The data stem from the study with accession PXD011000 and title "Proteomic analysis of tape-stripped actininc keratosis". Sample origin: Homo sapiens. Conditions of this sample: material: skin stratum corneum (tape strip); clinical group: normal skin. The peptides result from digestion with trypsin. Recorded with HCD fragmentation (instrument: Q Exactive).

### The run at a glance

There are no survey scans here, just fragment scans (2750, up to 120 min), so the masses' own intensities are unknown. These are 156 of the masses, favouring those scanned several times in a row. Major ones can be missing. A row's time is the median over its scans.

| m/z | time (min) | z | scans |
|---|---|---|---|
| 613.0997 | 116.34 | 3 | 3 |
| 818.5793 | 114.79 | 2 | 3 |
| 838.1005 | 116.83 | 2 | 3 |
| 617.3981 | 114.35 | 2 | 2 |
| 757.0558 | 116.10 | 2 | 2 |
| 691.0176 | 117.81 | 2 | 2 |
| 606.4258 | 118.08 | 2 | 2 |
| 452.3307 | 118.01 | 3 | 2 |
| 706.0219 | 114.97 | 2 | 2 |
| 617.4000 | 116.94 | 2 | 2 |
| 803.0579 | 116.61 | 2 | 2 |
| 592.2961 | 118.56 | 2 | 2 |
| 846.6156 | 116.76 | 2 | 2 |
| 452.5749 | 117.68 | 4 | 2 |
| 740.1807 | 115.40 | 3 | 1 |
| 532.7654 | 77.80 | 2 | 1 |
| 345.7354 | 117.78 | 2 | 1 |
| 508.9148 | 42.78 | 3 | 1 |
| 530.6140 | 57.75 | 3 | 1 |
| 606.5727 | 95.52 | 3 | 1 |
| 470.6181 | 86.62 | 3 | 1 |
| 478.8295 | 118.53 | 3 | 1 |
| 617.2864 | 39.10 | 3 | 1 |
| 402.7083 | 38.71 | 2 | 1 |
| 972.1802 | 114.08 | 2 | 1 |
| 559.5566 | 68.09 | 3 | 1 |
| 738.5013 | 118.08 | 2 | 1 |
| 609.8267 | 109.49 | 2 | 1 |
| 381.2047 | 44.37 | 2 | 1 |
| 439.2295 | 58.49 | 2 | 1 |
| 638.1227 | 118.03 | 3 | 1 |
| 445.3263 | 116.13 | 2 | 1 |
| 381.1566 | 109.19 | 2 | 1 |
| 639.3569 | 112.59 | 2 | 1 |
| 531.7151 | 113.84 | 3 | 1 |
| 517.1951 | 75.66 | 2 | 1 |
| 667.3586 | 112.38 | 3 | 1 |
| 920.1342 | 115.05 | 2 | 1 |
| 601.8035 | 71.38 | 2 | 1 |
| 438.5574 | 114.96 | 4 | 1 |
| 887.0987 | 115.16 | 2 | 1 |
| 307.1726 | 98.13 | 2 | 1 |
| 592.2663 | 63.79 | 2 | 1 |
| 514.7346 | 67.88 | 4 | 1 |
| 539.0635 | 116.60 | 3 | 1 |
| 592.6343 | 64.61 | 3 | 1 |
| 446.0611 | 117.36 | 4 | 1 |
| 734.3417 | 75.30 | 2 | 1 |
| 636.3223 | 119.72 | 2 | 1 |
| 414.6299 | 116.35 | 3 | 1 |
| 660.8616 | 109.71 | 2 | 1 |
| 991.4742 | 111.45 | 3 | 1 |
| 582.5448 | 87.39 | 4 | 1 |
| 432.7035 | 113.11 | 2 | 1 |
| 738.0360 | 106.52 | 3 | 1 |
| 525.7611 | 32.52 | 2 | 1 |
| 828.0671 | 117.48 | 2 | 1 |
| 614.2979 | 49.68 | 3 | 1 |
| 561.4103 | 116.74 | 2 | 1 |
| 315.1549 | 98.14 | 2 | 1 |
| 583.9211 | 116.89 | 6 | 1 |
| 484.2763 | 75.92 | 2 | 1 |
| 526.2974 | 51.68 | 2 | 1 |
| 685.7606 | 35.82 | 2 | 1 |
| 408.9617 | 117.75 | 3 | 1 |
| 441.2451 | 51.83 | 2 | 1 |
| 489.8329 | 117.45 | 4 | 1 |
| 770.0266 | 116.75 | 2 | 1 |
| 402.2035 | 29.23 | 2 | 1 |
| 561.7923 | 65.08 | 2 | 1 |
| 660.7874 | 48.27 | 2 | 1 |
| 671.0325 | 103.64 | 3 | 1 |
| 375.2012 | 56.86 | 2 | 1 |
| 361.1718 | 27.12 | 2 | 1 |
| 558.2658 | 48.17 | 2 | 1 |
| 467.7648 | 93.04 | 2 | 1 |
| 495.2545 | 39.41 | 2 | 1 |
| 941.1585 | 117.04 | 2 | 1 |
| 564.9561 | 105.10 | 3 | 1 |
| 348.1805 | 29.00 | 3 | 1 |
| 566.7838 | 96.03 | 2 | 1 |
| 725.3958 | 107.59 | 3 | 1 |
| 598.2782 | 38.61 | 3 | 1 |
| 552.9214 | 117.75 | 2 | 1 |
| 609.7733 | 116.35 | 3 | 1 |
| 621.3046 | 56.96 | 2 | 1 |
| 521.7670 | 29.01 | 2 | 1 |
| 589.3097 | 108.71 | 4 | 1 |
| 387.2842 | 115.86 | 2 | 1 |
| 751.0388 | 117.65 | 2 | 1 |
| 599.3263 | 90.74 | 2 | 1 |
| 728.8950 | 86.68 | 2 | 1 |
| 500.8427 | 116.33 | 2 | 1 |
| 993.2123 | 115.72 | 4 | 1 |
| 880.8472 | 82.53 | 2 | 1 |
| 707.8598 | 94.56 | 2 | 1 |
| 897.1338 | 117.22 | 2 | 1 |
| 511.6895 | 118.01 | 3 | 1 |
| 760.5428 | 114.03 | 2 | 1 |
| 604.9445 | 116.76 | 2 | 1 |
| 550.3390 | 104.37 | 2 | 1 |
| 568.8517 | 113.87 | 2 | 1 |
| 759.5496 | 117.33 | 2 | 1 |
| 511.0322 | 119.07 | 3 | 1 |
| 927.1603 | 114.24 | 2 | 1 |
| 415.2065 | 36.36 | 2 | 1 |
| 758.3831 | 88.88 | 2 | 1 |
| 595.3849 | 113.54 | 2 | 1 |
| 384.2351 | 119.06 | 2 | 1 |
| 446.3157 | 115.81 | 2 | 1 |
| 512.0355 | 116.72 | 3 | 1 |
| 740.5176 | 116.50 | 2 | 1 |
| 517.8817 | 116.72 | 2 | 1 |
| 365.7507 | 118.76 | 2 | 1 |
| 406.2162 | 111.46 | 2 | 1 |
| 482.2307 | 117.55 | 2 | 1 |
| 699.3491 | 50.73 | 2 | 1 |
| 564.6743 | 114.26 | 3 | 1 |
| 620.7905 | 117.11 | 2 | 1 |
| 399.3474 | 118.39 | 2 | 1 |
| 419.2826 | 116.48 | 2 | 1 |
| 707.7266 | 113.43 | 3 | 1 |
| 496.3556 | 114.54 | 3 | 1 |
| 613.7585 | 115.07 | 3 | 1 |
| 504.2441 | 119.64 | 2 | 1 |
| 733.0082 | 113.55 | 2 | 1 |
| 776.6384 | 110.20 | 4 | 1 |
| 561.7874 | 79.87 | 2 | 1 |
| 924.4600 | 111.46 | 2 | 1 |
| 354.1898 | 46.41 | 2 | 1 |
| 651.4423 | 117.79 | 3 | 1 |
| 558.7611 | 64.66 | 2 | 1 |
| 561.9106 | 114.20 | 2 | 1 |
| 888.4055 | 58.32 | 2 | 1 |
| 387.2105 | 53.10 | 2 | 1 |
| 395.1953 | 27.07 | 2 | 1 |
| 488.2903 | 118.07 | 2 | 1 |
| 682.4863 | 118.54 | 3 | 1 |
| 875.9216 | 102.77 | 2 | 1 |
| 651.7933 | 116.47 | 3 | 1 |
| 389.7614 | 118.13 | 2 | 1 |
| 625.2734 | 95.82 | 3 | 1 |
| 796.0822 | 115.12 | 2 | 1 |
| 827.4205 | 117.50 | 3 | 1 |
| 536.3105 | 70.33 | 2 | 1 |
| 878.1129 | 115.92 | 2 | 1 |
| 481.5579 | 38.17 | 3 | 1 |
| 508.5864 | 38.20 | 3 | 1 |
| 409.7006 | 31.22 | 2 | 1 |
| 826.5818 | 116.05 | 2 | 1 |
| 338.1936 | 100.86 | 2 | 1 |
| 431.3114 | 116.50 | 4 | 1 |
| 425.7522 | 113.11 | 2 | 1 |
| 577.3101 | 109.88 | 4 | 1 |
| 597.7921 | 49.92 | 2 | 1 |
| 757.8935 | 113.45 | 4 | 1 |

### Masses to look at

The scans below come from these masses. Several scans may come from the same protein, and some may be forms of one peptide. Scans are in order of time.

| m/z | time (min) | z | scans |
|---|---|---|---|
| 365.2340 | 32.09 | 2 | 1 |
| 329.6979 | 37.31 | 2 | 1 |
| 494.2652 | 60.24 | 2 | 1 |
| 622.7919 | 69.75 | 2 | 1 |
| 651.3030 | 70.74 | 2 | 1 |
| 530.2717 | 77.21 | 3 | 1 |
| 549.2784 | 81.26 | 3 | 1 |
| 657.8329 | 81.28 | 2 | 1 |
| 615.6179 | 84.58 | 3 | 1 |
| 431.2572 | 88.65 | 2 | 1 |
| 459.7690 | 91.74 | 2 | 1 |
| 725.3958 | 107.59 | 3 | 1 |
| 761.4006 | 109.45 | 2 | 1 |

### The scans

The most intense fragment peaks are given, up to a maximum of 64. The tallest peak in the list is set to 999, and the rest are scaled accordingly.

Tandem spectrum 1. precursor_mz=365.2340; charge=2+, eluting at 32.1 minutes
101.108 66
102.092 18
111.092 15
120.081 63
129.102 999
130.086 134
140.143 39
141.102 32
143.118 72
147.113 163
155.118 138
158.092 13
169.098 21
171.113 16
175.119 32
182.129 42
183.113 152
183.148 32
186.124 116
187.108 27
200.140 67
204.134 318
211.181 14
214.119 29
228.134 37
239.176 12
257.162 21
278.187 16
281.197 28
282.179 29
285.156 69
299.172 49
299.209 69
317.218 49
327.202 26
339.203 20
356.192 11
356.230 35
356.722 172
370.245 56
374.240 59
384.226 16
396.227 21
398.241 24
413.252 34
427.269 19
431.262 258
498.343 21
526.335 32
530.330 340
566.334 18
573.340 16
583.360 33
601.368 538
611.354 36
Ion assignments: 147.11 y1 | 204.13 y2 | 317.22 y3 | 374.24 y4 | 431.26 y5 | 530.33 y6 | 601.37 y7 | 200.14 b2 | 299.21 b3 | 356.23 b4 | 413.25 b5 | 526.34 b6 | 583.36 b7 | 129.10 y1-H2O | 130.09 y1-NH3 | 186.12 y2-H2O | 187.11 y2-NH3 | 182.13 b2-H2O | 183.11 b2-NH3 | 281.20 b3-H2O | 282.18 b3-NH3 | 339.20 b4-NH3 | 396.23 b5-NH3 | 566.33 b7-NH3 | 101.11 a1 | 498.34 a6 | 356.72 precursor-NH3^2 | 143.12 internal AV-CO | 171.11 internal AV | 214.12 internal VGG | 228.13 internal AVG | 285.16 internal AVGG | 327.20 internal VGGL
Possible peptides:
#1 KAVGGLGK: secure, 99%

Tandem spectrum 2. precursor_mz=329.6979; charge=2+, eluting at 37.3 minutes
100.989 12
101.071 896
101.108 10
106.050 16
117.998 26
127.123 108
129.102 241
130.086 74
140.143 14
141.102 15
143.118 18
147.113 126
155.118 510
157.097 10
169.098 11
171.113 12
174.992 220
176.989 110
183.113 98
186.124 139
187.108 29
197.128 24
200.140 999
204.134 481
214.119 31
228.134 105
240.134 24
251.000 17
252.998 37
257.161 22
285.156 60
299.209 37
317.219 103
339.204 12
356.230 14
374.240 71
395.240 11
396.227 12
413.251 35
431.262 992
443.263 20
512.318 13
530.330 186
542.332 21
Against scan 1, the neutral mass is about 71.07 Da lighter. Recurring here: scan 1's y1, y2, y3, y4, y5 and y6. Shifted by that mass: scan 1's b3 to 228.13 (b2 here), b4 to 285.16 (b3 here).
Ion assignments: 147.11 y1 | 204.13 y2 | 317.22 y3 | 374.24 y4 | 431.26 y5 | 530.33 y6 | 228.13 b2 | 285.16 b3 | 129.10 y1-H2O | 130.09 y1-NH3 | 186.12 y2-H2O | 187.11 y2-NH3 | 299.21 y3-H2O | 356.23 y4-H2O | 101.07 a1 | 200.14 a2 | 257.16 a3 | 143.12 internal GL-CO | 157.10 internal VG | 171.11 internal GL | 214.12 internal VGG | 101.11 imm K
Possible peptides:
#1 (cam)-AVGGLGK: probable, 90%

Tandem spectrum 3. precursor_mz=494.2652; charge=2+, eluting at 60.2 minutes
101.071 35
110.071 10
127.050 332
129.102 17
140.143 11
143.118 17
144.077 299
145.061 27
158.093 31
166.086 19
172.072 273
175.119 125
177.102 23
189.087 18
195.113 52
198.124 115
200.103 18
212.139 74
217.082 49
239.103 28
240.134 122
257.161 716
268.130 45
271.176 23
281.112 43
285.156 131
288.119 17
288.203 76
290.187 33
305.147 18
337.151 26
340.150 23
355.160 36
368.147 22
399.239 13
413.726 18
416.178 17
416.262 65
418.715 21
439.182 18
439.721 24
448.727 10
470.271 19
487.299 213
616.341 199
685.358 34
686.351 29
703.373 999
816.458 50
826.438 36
Ion assignments: 175.12 y1 | 288.20 y2 | 416.26 y3 | 487.30 y4 | 616.34 y5 | 703.37 y6 | 816.46 y7 | 172.07 b1 | 285.16 b2 | 158.09 y1-NH3 | 271.18 y2-NH3 | 399.24 y3-NH3 | 470.27 y4-NH3 | 685.36 y6-H2O | 686.35 y6-NH3 | 268.13 b2-NH3 | 355.16 b3-NH3 | 144.08 a1 | 257.16 a2 | 189.09 internal SE-CO | 200.10 internal AQ | 217.08 internal SE | 288.12 internal SEA | 416.18 internal SEAQ | 101.07 imm Q
Possible peptides:
#1 (cam)-NLSEAQLR: probable, 85%

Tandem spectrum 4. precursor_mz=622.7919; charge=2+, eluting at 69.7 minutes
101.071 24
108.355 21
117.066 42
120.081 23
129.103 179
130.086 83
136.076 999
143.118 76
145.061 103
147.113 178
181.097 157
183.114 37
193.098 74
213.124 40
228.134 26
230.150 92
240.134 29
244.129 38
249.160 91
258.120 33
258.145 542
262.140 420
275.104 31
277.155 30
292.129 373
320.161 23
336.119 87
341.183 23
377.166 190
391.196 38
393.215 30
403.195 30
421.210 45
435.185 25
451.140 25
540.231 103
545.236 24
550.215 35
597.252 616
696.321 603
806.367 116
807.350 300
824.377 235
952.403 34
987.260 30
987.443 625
Ion assignments: 147.11 y1 | 262.14 y2 | 377.17 y3 | 540.23 y4 | 597.25 y5 | 696.32 y6 | 824.38 y7 | 987.44 y8 | 145.06 b2 | 258.15 b3 | 421.21 b4 | 129.10 y1-H2O | 130.09 y1-NH3 | 244.13 y2-H2O | 806.37 y7-H2O | 807.35 y7-NH3 | 240.13 b3-H2O | 403.20 b4-H2O | 117.07 a2 | 230.15 a3 | 393.22 a4 | 228.13 internal QV | 249.16 internal IY-CO | 277.16 internal IY | 292.13 internal YQ | 320.16 internal VGY | 336.12 internal GYD | 391.20 internal YQV | 435.19 internal VGYD | 101.07 imm Q | 136.08 imm Y
Possible peptides:
#1 SGIYQVGYDDK: secure, 99%

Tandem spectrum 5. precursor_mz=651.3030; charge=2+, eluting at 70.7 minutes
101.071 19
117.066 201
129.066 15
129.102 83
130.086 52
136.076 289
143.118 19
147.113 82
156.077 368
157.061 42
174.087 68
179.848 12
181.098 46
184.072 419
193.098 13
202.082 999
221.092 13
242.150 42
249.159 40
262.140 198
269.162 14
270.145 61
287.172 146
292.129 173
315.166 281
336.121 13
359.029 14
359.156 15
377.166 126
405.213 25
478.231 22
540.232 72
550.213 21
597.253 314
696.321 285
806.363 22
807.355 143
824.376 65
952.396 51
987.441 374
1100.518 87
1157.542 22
Compared with scan 4, this peptide measures about 57.02 Da heavier. The peaks in common include scan 4's y1, y2, y3, y4, y5, y6, y7 and y8. Shifted by that mass: scan 4's b2 to 202.08, b3 to 315.17, b4 to 478.23.
Ion assignments: 147.11 y1 | 262.14 y2 | 377.17 y3 | 540.23 y4 | 597.25 y5 | 696.32 y6 | 824.38 y7 | 987.44 y8 | 1100.52 y9 | 1157.54 y10 | 202.08 b2 | 315.17 b3 | 478.23 b4 | 129.10 y1-H2O | 130.09 y1-NH3 | 359.16 y3-H2O | 806.36 y7-H2O | 807.36 y7-NH3 | 184.07 b2-H2O | 117.07 a1 | 174.09 a2 | 287.17 a3 | 193.10 internal GY-CO | 221.09 internal GY | 292.13 internal YQ | 336.12 internal GYD | 405.21 internal IYQ | 101.07 imm Q | 136.08 imm Y
Possible peptides:
#1 (cam)-SGIYQVGYDDK: probable, 90%

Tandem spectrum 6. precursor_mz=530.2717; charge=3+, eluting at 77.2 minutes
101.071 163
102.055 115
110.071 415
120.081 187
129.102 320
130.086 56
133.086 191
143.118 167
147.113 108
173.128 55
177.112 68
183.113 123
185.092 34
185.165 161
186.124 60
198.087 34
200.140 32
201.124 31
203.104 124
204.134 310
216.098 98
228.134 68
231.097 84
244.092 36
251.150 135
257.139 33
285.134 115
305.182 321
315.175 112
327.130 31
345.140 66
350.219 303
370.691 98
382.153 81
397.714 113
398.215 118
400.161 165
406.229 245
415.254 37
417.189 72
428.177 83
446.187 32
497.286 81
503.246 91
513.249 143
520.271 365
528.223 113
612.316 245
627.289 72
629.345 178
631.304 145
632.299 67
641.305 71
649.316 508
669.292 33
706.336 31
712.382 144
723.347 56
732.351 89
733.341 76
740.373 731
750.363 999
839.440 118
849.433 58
Ion assignments: 147.11 y1 | 204.13 y2 | 305.18 y3 | 406.23 y4 | 520.27 y5 | 649.32 y6 | 750.36 y7 | 849.43 y8 | 350.22 b3 | 497.29 b4 | 612.32 b5 | 740.37 b6 | 370.69 b6^2 | 839.44 b7 | 129.10 y1-H2O | 130.09 y1-NH3 | 186.12 y2-H2O | 503.25 y5-NH3 | 631.30 y6-H2O | 732.35 y7-H2O | 733.34 y7-NH3 | 723.35 b6-NH3 | 185.17 a2 | 712.38 a6 | 173.13 internal VT-CO | 183.11 internal VT-H2O | 185.09 internal TT-H2O | 198.09 internal NT-H2O | 200.14 internal QV-CO | 201.12 internal VT | 203.10 internal TT | 216.10 internal NT | 228.13 internal QV | 231.10 internal TE | 244.09 internal DQ | 251.15 internal LH | 257.14 internal HF-CO | 285.13 internal HF | 327.13 internal TEN-H2O | 345.14 internal TEN | 400.16 internal HFD | 446.19 internal TENT | 513.25 internal LHFD | 528.22 internal HFDQ | 101.07 imm Q | 102.06 imm E | 110.07 imm H | 120.08 imm F
Possible peptides:
#1 VLHFDQVTENTTGK: secure, 99%

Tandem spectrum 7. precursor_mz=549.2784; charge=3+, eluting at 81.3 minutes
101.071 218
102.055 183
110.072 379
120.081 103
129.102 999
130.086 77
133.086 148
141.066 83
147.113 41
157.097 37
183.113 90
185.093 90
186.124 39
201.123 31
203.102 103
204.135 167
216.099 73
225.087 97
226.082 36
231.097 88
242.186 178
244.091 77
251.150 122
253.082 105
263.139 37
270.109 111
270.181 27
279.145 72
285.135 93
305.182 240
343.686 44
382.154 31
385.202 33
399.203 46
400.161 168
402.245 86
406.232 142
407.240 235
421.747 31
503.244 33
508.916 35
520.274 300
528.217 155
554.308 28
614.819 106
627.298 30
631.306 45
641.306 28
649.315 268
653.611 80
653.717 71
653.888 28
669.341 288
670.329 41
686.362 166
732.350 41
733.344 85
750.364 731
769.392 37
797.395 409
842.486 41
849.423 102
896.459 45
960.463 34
Against scan 6, the neutral mass is about 57.02 Da heavier. The peaks in common include that scan's y1, y2, y3, y4, y5, y6, y7 and y8. Moved by the same mass, divided by the ion's charge: that scan's b3 to 407.24, b4 to 554.31, b5 to 669.34, b6 to 797.40, b6^2 to 399.20.
Ion assignments: 147.11 y1 | 204.14 y2 | 305.18 y3 | 406.23 y4 | 520.27 y5 | 649.32 y6 | 750.36 y7 | 849.42 y8 | 157.10 b1 | 270.18 b2 | 407.24 b3 | 554.31 b4 | 669.34 b5 | 797.40 b6 | 399.20 b6^2 | 896.46 b7 | 130.09 y1-NH3 | 186.12 y2-H2O | 503.24 y5-NH3 | 631.31 y6-H2O | 732.35 y7-H2O | 733.34 y7-NH3 | 960.46 y9-NH3 | 129.10 a1 | 242.19 a2 | 183.11 internal VT-H2O | 185.09 internal TT-H2O | 201.12 internal VT | 203.10 internal TT | 216.10 internal NT | 231.10 internal TE | 244.09 internal DQ | 251.15 internal LH | 285.14 internal HF | 400.16 internal HFD | 528.22 internal HFDQ | 101.07 imm Q | 102.06 imm E | 110.07 imm H | 120.08 imm F
Possible peptides:
#1 (cam)-VLHFDQVTENTTGK: probable, 85%

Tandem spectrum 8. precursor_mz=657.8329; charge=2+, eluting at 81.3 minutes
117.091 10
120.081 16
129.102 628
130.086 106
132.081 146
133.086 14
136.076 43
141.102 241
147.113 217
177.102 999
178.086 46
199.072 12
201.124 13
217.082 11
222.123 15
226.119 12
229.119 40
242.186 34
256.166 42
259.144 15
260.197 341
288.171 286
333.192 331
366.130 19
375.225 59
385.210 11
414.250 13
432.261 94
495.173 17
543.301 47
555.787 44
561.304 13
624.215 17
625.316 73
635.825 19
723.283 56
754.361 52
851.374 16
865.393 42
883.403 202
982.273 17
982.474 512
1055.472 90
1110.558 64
Ion assignments: 147.11 y1 | 260.20 y2 | 375.23 y3 | 625.32 y5 | 754.36 y6 | 883.40 y7 | 982.47 y8 | 1110.56 y9 | 555.79 y9^2 | 333.19 b2 | 432.26 b3 | 561.30 b4 | 1055.47 b8 | 129.10 y1-H2O | 130.09 y1-NH3 | 242.19 y2-H2O | 865.39 y7-H2O | 414.25 b3-H2O | 177.10 a1 | 199.07 internal ES-H2O | 201.12 internal VE-CO | 217.08 internal ES | 229.12 internal VE | 366.13 internal SYD | 495.17 internal ESYD | 120.08 imm F | 136.08 imm Y
Possible peptides:
#1 (cam)-FKVEESYDLK: probable, 85%

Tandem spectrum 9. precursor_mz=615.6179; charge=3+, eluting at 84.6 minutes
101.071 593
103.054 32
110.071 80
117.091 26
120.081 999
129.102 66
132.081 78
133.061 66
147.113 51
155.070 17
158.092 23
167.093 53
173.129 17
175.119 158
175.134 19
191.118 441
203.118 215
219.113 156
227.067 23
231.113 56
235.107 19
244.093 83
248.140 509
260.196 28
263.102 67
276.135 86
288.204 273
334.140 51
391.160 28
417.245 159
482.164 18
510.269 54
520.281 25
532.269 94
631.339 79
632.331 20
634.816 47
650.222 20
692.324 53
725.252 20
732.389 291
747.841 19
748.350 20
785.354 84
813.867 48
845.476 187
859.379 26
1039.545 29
Ion assignments: 175.12 y1 | 288.20 y2 | 417.25 y3 | 532.27 y4 | 631.34 y5 | 732.39 y6 | 845.48 y7 | 1039.55 y8 | 520.28 y8^2 | 634.82 y11^2 | 692.32 y12^2 | 813.87 y14^2 | 219.11 b2 | 334.14 b3 | 158.09 y1-NH3 | 747.84 y13-NH3^2 | 191.12 a2 | 235.11 internal FD-CO | 244.09 internal DQ | 263.10 internal FD | 391.16 internal FDQ | 101.07 imm Q | 110.07 imm H | 120.08 imm F
Possible peptides:
#1 AFDQDGDGH(cam)ITVDELR: favoured, 65%
#2 AFDQDGD(cam)GHITVDELR: outside chance, 10%
Too few site-determining ions to place the modification firmly.

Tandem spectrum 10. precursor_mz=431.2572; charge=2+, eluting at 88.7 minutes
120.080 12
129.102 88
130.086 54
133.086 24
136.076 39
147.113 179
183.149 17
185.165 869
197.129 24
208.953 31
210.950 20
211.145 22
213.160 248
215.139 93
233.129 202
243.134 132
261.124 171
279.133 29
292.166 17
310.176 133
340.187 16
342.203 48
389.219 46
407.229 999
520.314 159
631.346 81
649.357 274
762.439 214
Ion assignments: 147.11 y1 | 310.18 y2 | 407.23 y3 | 520.31 y4 | 649.36 y5 | 762.44 y6 | 213.16 b2 | 342.20 b3 | 129.10 y1-H2O | 130.09 y1-NH3 | 292.17 y2-H2O | 389.22 y3-H2O | 631.35 y5-H2O | 185.17 a2 | 183.15 internal IP-CO | 211.15 internal IP | 215.14 internal LE-CO | 233.13 internal PY-CO | 243.13 internal LE | 261.12 internal PY | 340.19 internal EIP | 136.08 imm Y
Possible peptides:
#1 VLEIPYK: secure, 99%

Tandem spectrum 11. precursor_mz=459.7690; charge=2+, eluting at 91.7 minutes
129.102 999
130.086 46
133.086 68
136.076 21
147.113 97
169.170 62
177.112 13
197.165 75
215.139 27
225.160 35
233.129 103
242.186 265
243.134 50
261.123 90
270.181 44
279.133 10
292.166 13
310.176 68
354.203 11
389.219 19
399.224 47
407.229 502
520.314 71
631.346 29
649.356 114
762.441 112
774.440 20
Against scan 10, the neutral mass is about 57.02 Da heavier. The peaks in common include that scan's y1, y2, y3, y4, y5 and y6. Moved by the same mass: that scan's b2 to 270.18, b3 to 399.22.
Ion assignments: 147.11 y1 | 310.18 y2 | 407.23 y3 | 520.31 y4 | 649.36 y5 | 762.44 y6 | 270.18 b2 | 399.22 b3 | 130.09 y1-NH3 | 292.17 y2-H2O | 389.22 y3-H2O | 631.35 y5-H2O | 129.10 a1 | 242.19 a2 | 215.14 internal LE-CO | 233.13 internal PY-CO | 243.13 internal LE | 261.12 internal PY | 136.08 imm Y
Possible peptides:
#1 (cam)-VLEIPYK: probable, 90%

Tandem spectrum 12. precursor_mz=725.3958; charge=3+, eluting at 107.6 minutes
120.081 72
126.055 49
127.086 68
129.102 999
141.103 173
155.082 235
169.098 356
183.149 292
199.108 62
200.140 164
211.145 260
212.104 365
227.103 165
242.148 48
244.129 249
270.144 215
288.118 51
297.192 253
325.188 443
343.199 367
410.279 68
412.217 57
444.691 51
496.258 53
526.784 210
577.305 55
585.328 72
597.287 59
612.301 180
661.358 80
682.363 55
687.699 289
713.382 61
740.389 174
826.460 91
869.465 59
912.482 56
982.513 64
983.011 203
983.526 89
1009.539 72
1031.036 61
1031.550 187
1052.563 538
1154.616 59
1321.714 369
Ion assignments: 244.13 y2 | 343.20 y3 | 585.33 y5 | 713.38 y6 | 826.46 y7 | 1052.56 y9 | 526.78 y9^2 | 577.31 y10^2 | 1321.71 y12 | 661.36 y12^2 | 982.51 y19^2 | 1031.04 y20^2 | 687.70 y20^3 | 211.15 b2 | 325.19 b4 | 129.10 y1-H2O | 227.10 y2-NH3 | 183.15 a2 | 297.19 a4 | 127.09 internal PG-CO | 141.10 internal PA-CO | 155.08 internal PG | 169.10 internal PA | 199.11 internal TP | 200.14 internal AK | 212.10 internal PGG | 242.15 internal IQ | 270.14 internal PAT | 288.12 internal SEA | 412.22 internal PGGLS | 597.29 internal PEIQE
Possible peptides:
#1 IPGGLSEAKPATPEIQEIVD(-h2o)K: probable, 90%

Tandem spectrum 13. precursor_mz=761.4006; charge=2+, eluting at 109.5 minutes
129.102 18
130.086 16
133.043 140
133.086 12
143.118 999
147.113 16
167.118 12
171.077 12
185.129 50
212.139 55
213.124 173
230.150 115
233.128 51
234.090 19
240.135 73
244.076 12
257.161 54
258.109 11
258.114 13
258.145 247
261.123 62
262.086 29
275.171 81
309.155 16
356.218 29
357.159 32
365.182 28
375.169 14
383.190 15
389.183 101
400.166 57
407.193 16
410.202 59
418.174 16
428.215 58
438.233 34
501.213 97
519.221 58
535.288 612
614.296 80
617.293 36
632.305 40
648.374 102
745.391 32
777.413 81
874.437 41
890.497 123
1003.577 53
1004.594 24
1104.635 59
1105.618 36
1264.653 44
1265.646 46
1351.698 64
Ion assignments: 147.11 y1 | 275.17 y2 | 438.23 y3 | 535.29 y4 | 648.37 y5 | 777.41 y6 | 890.50 y7 | 1003.58 y8 | 1104.64 y9 | 1264.65 y10 | 1351.70 y11 | 258.15 b2 | 418.17 b3 | 519.22 b4 | 632.31 b5 | 745.39 b6 | 874.44 b7 | 129.10 y1-H2O | 130.09 y1-NH3 | 257.16 y2-H2O | 240.14 b2-H2O | 400.17 b3-H2O | 501.21 b4-H2O | 614.30 b5-H2O | 143.12 a1 | 230.15 a2 | 233.13 internal PY-CO | 234.09 internal C(cam)T-CO | 244.08 internal C(cam)T-H2O | 261.12 internal PY | 262.09 internal C(cam)T | 356.22 internal ILE | 357.16 internal C(cam)TI-H2O | 375.17 internal C(cam)TI | 389.18 internal PYQ | 133.04 imm C(cam) | 1265.65 y10 M+1
Possible peptides:
#1 (cam)-LSC(cam)TILEIPYQK: probable, 85%

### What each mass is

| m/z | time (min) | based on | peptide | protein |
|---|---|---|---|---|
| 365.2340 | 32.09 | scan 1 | KAVGGLGK | DCD |
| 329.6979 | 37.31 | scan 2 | (cam)-AVGGLGK | DCD |
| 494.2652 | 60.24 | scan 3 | (cam)-NLSEAQLR | CALML5 |
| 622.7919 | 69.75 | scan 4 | SGIYQVGYDDK | SERPINA12 |
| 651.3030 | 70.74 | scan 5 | (cam)-SGIYQVGYDDK | SERPINA12 |
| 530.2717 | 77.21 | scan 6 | VLHFDQVTENTTGK | SERPINB3 |
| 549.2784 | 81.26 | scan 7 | (cam)-VLHFDQVTENTTGK | SERPINB3 |
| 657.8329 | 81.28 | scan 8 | (cam)-FKVEESYDLK | SERPINB3 |
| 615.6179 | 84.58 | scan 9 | AFDQDGDGH(cam)ITVDELR (uncertain) | CALML5, if the peptide is right |
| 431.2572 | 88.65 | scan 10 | VLEIPYK | SERPINB3 (or a close relative) |
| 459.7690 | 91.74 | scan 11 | (cam)-VLEIPYK | SERPINB3 (or a close relative) |
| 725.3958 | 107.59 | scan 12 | IPGGLSEAKPATPEIQEIVD(-h2o)K | CSTA |
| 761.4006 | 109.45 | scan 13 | (cam)-LSC(cam)TILEIPYQK | SERPINA12 |

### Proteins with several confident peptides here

- Scans 1 and 2: 2 peptides of Dermcidin (DCD, P81605). These scans cover residues 75-82 of its 110 residues.
- Scans 4, 5 and 13: 2 peptides of Serpin A12 (SERPINA12, Q8IW75). These scans cover residues 244-266 of its 414 residues.
- Scans 6, 7, 8, 10 and 11: 3 peptides of Serpin B3 (SERPINB3, P29508). These scans cover residues 56-69, 231-237 and 287-296 of its 390 residues. 1 of the peptides could also come from a close relative.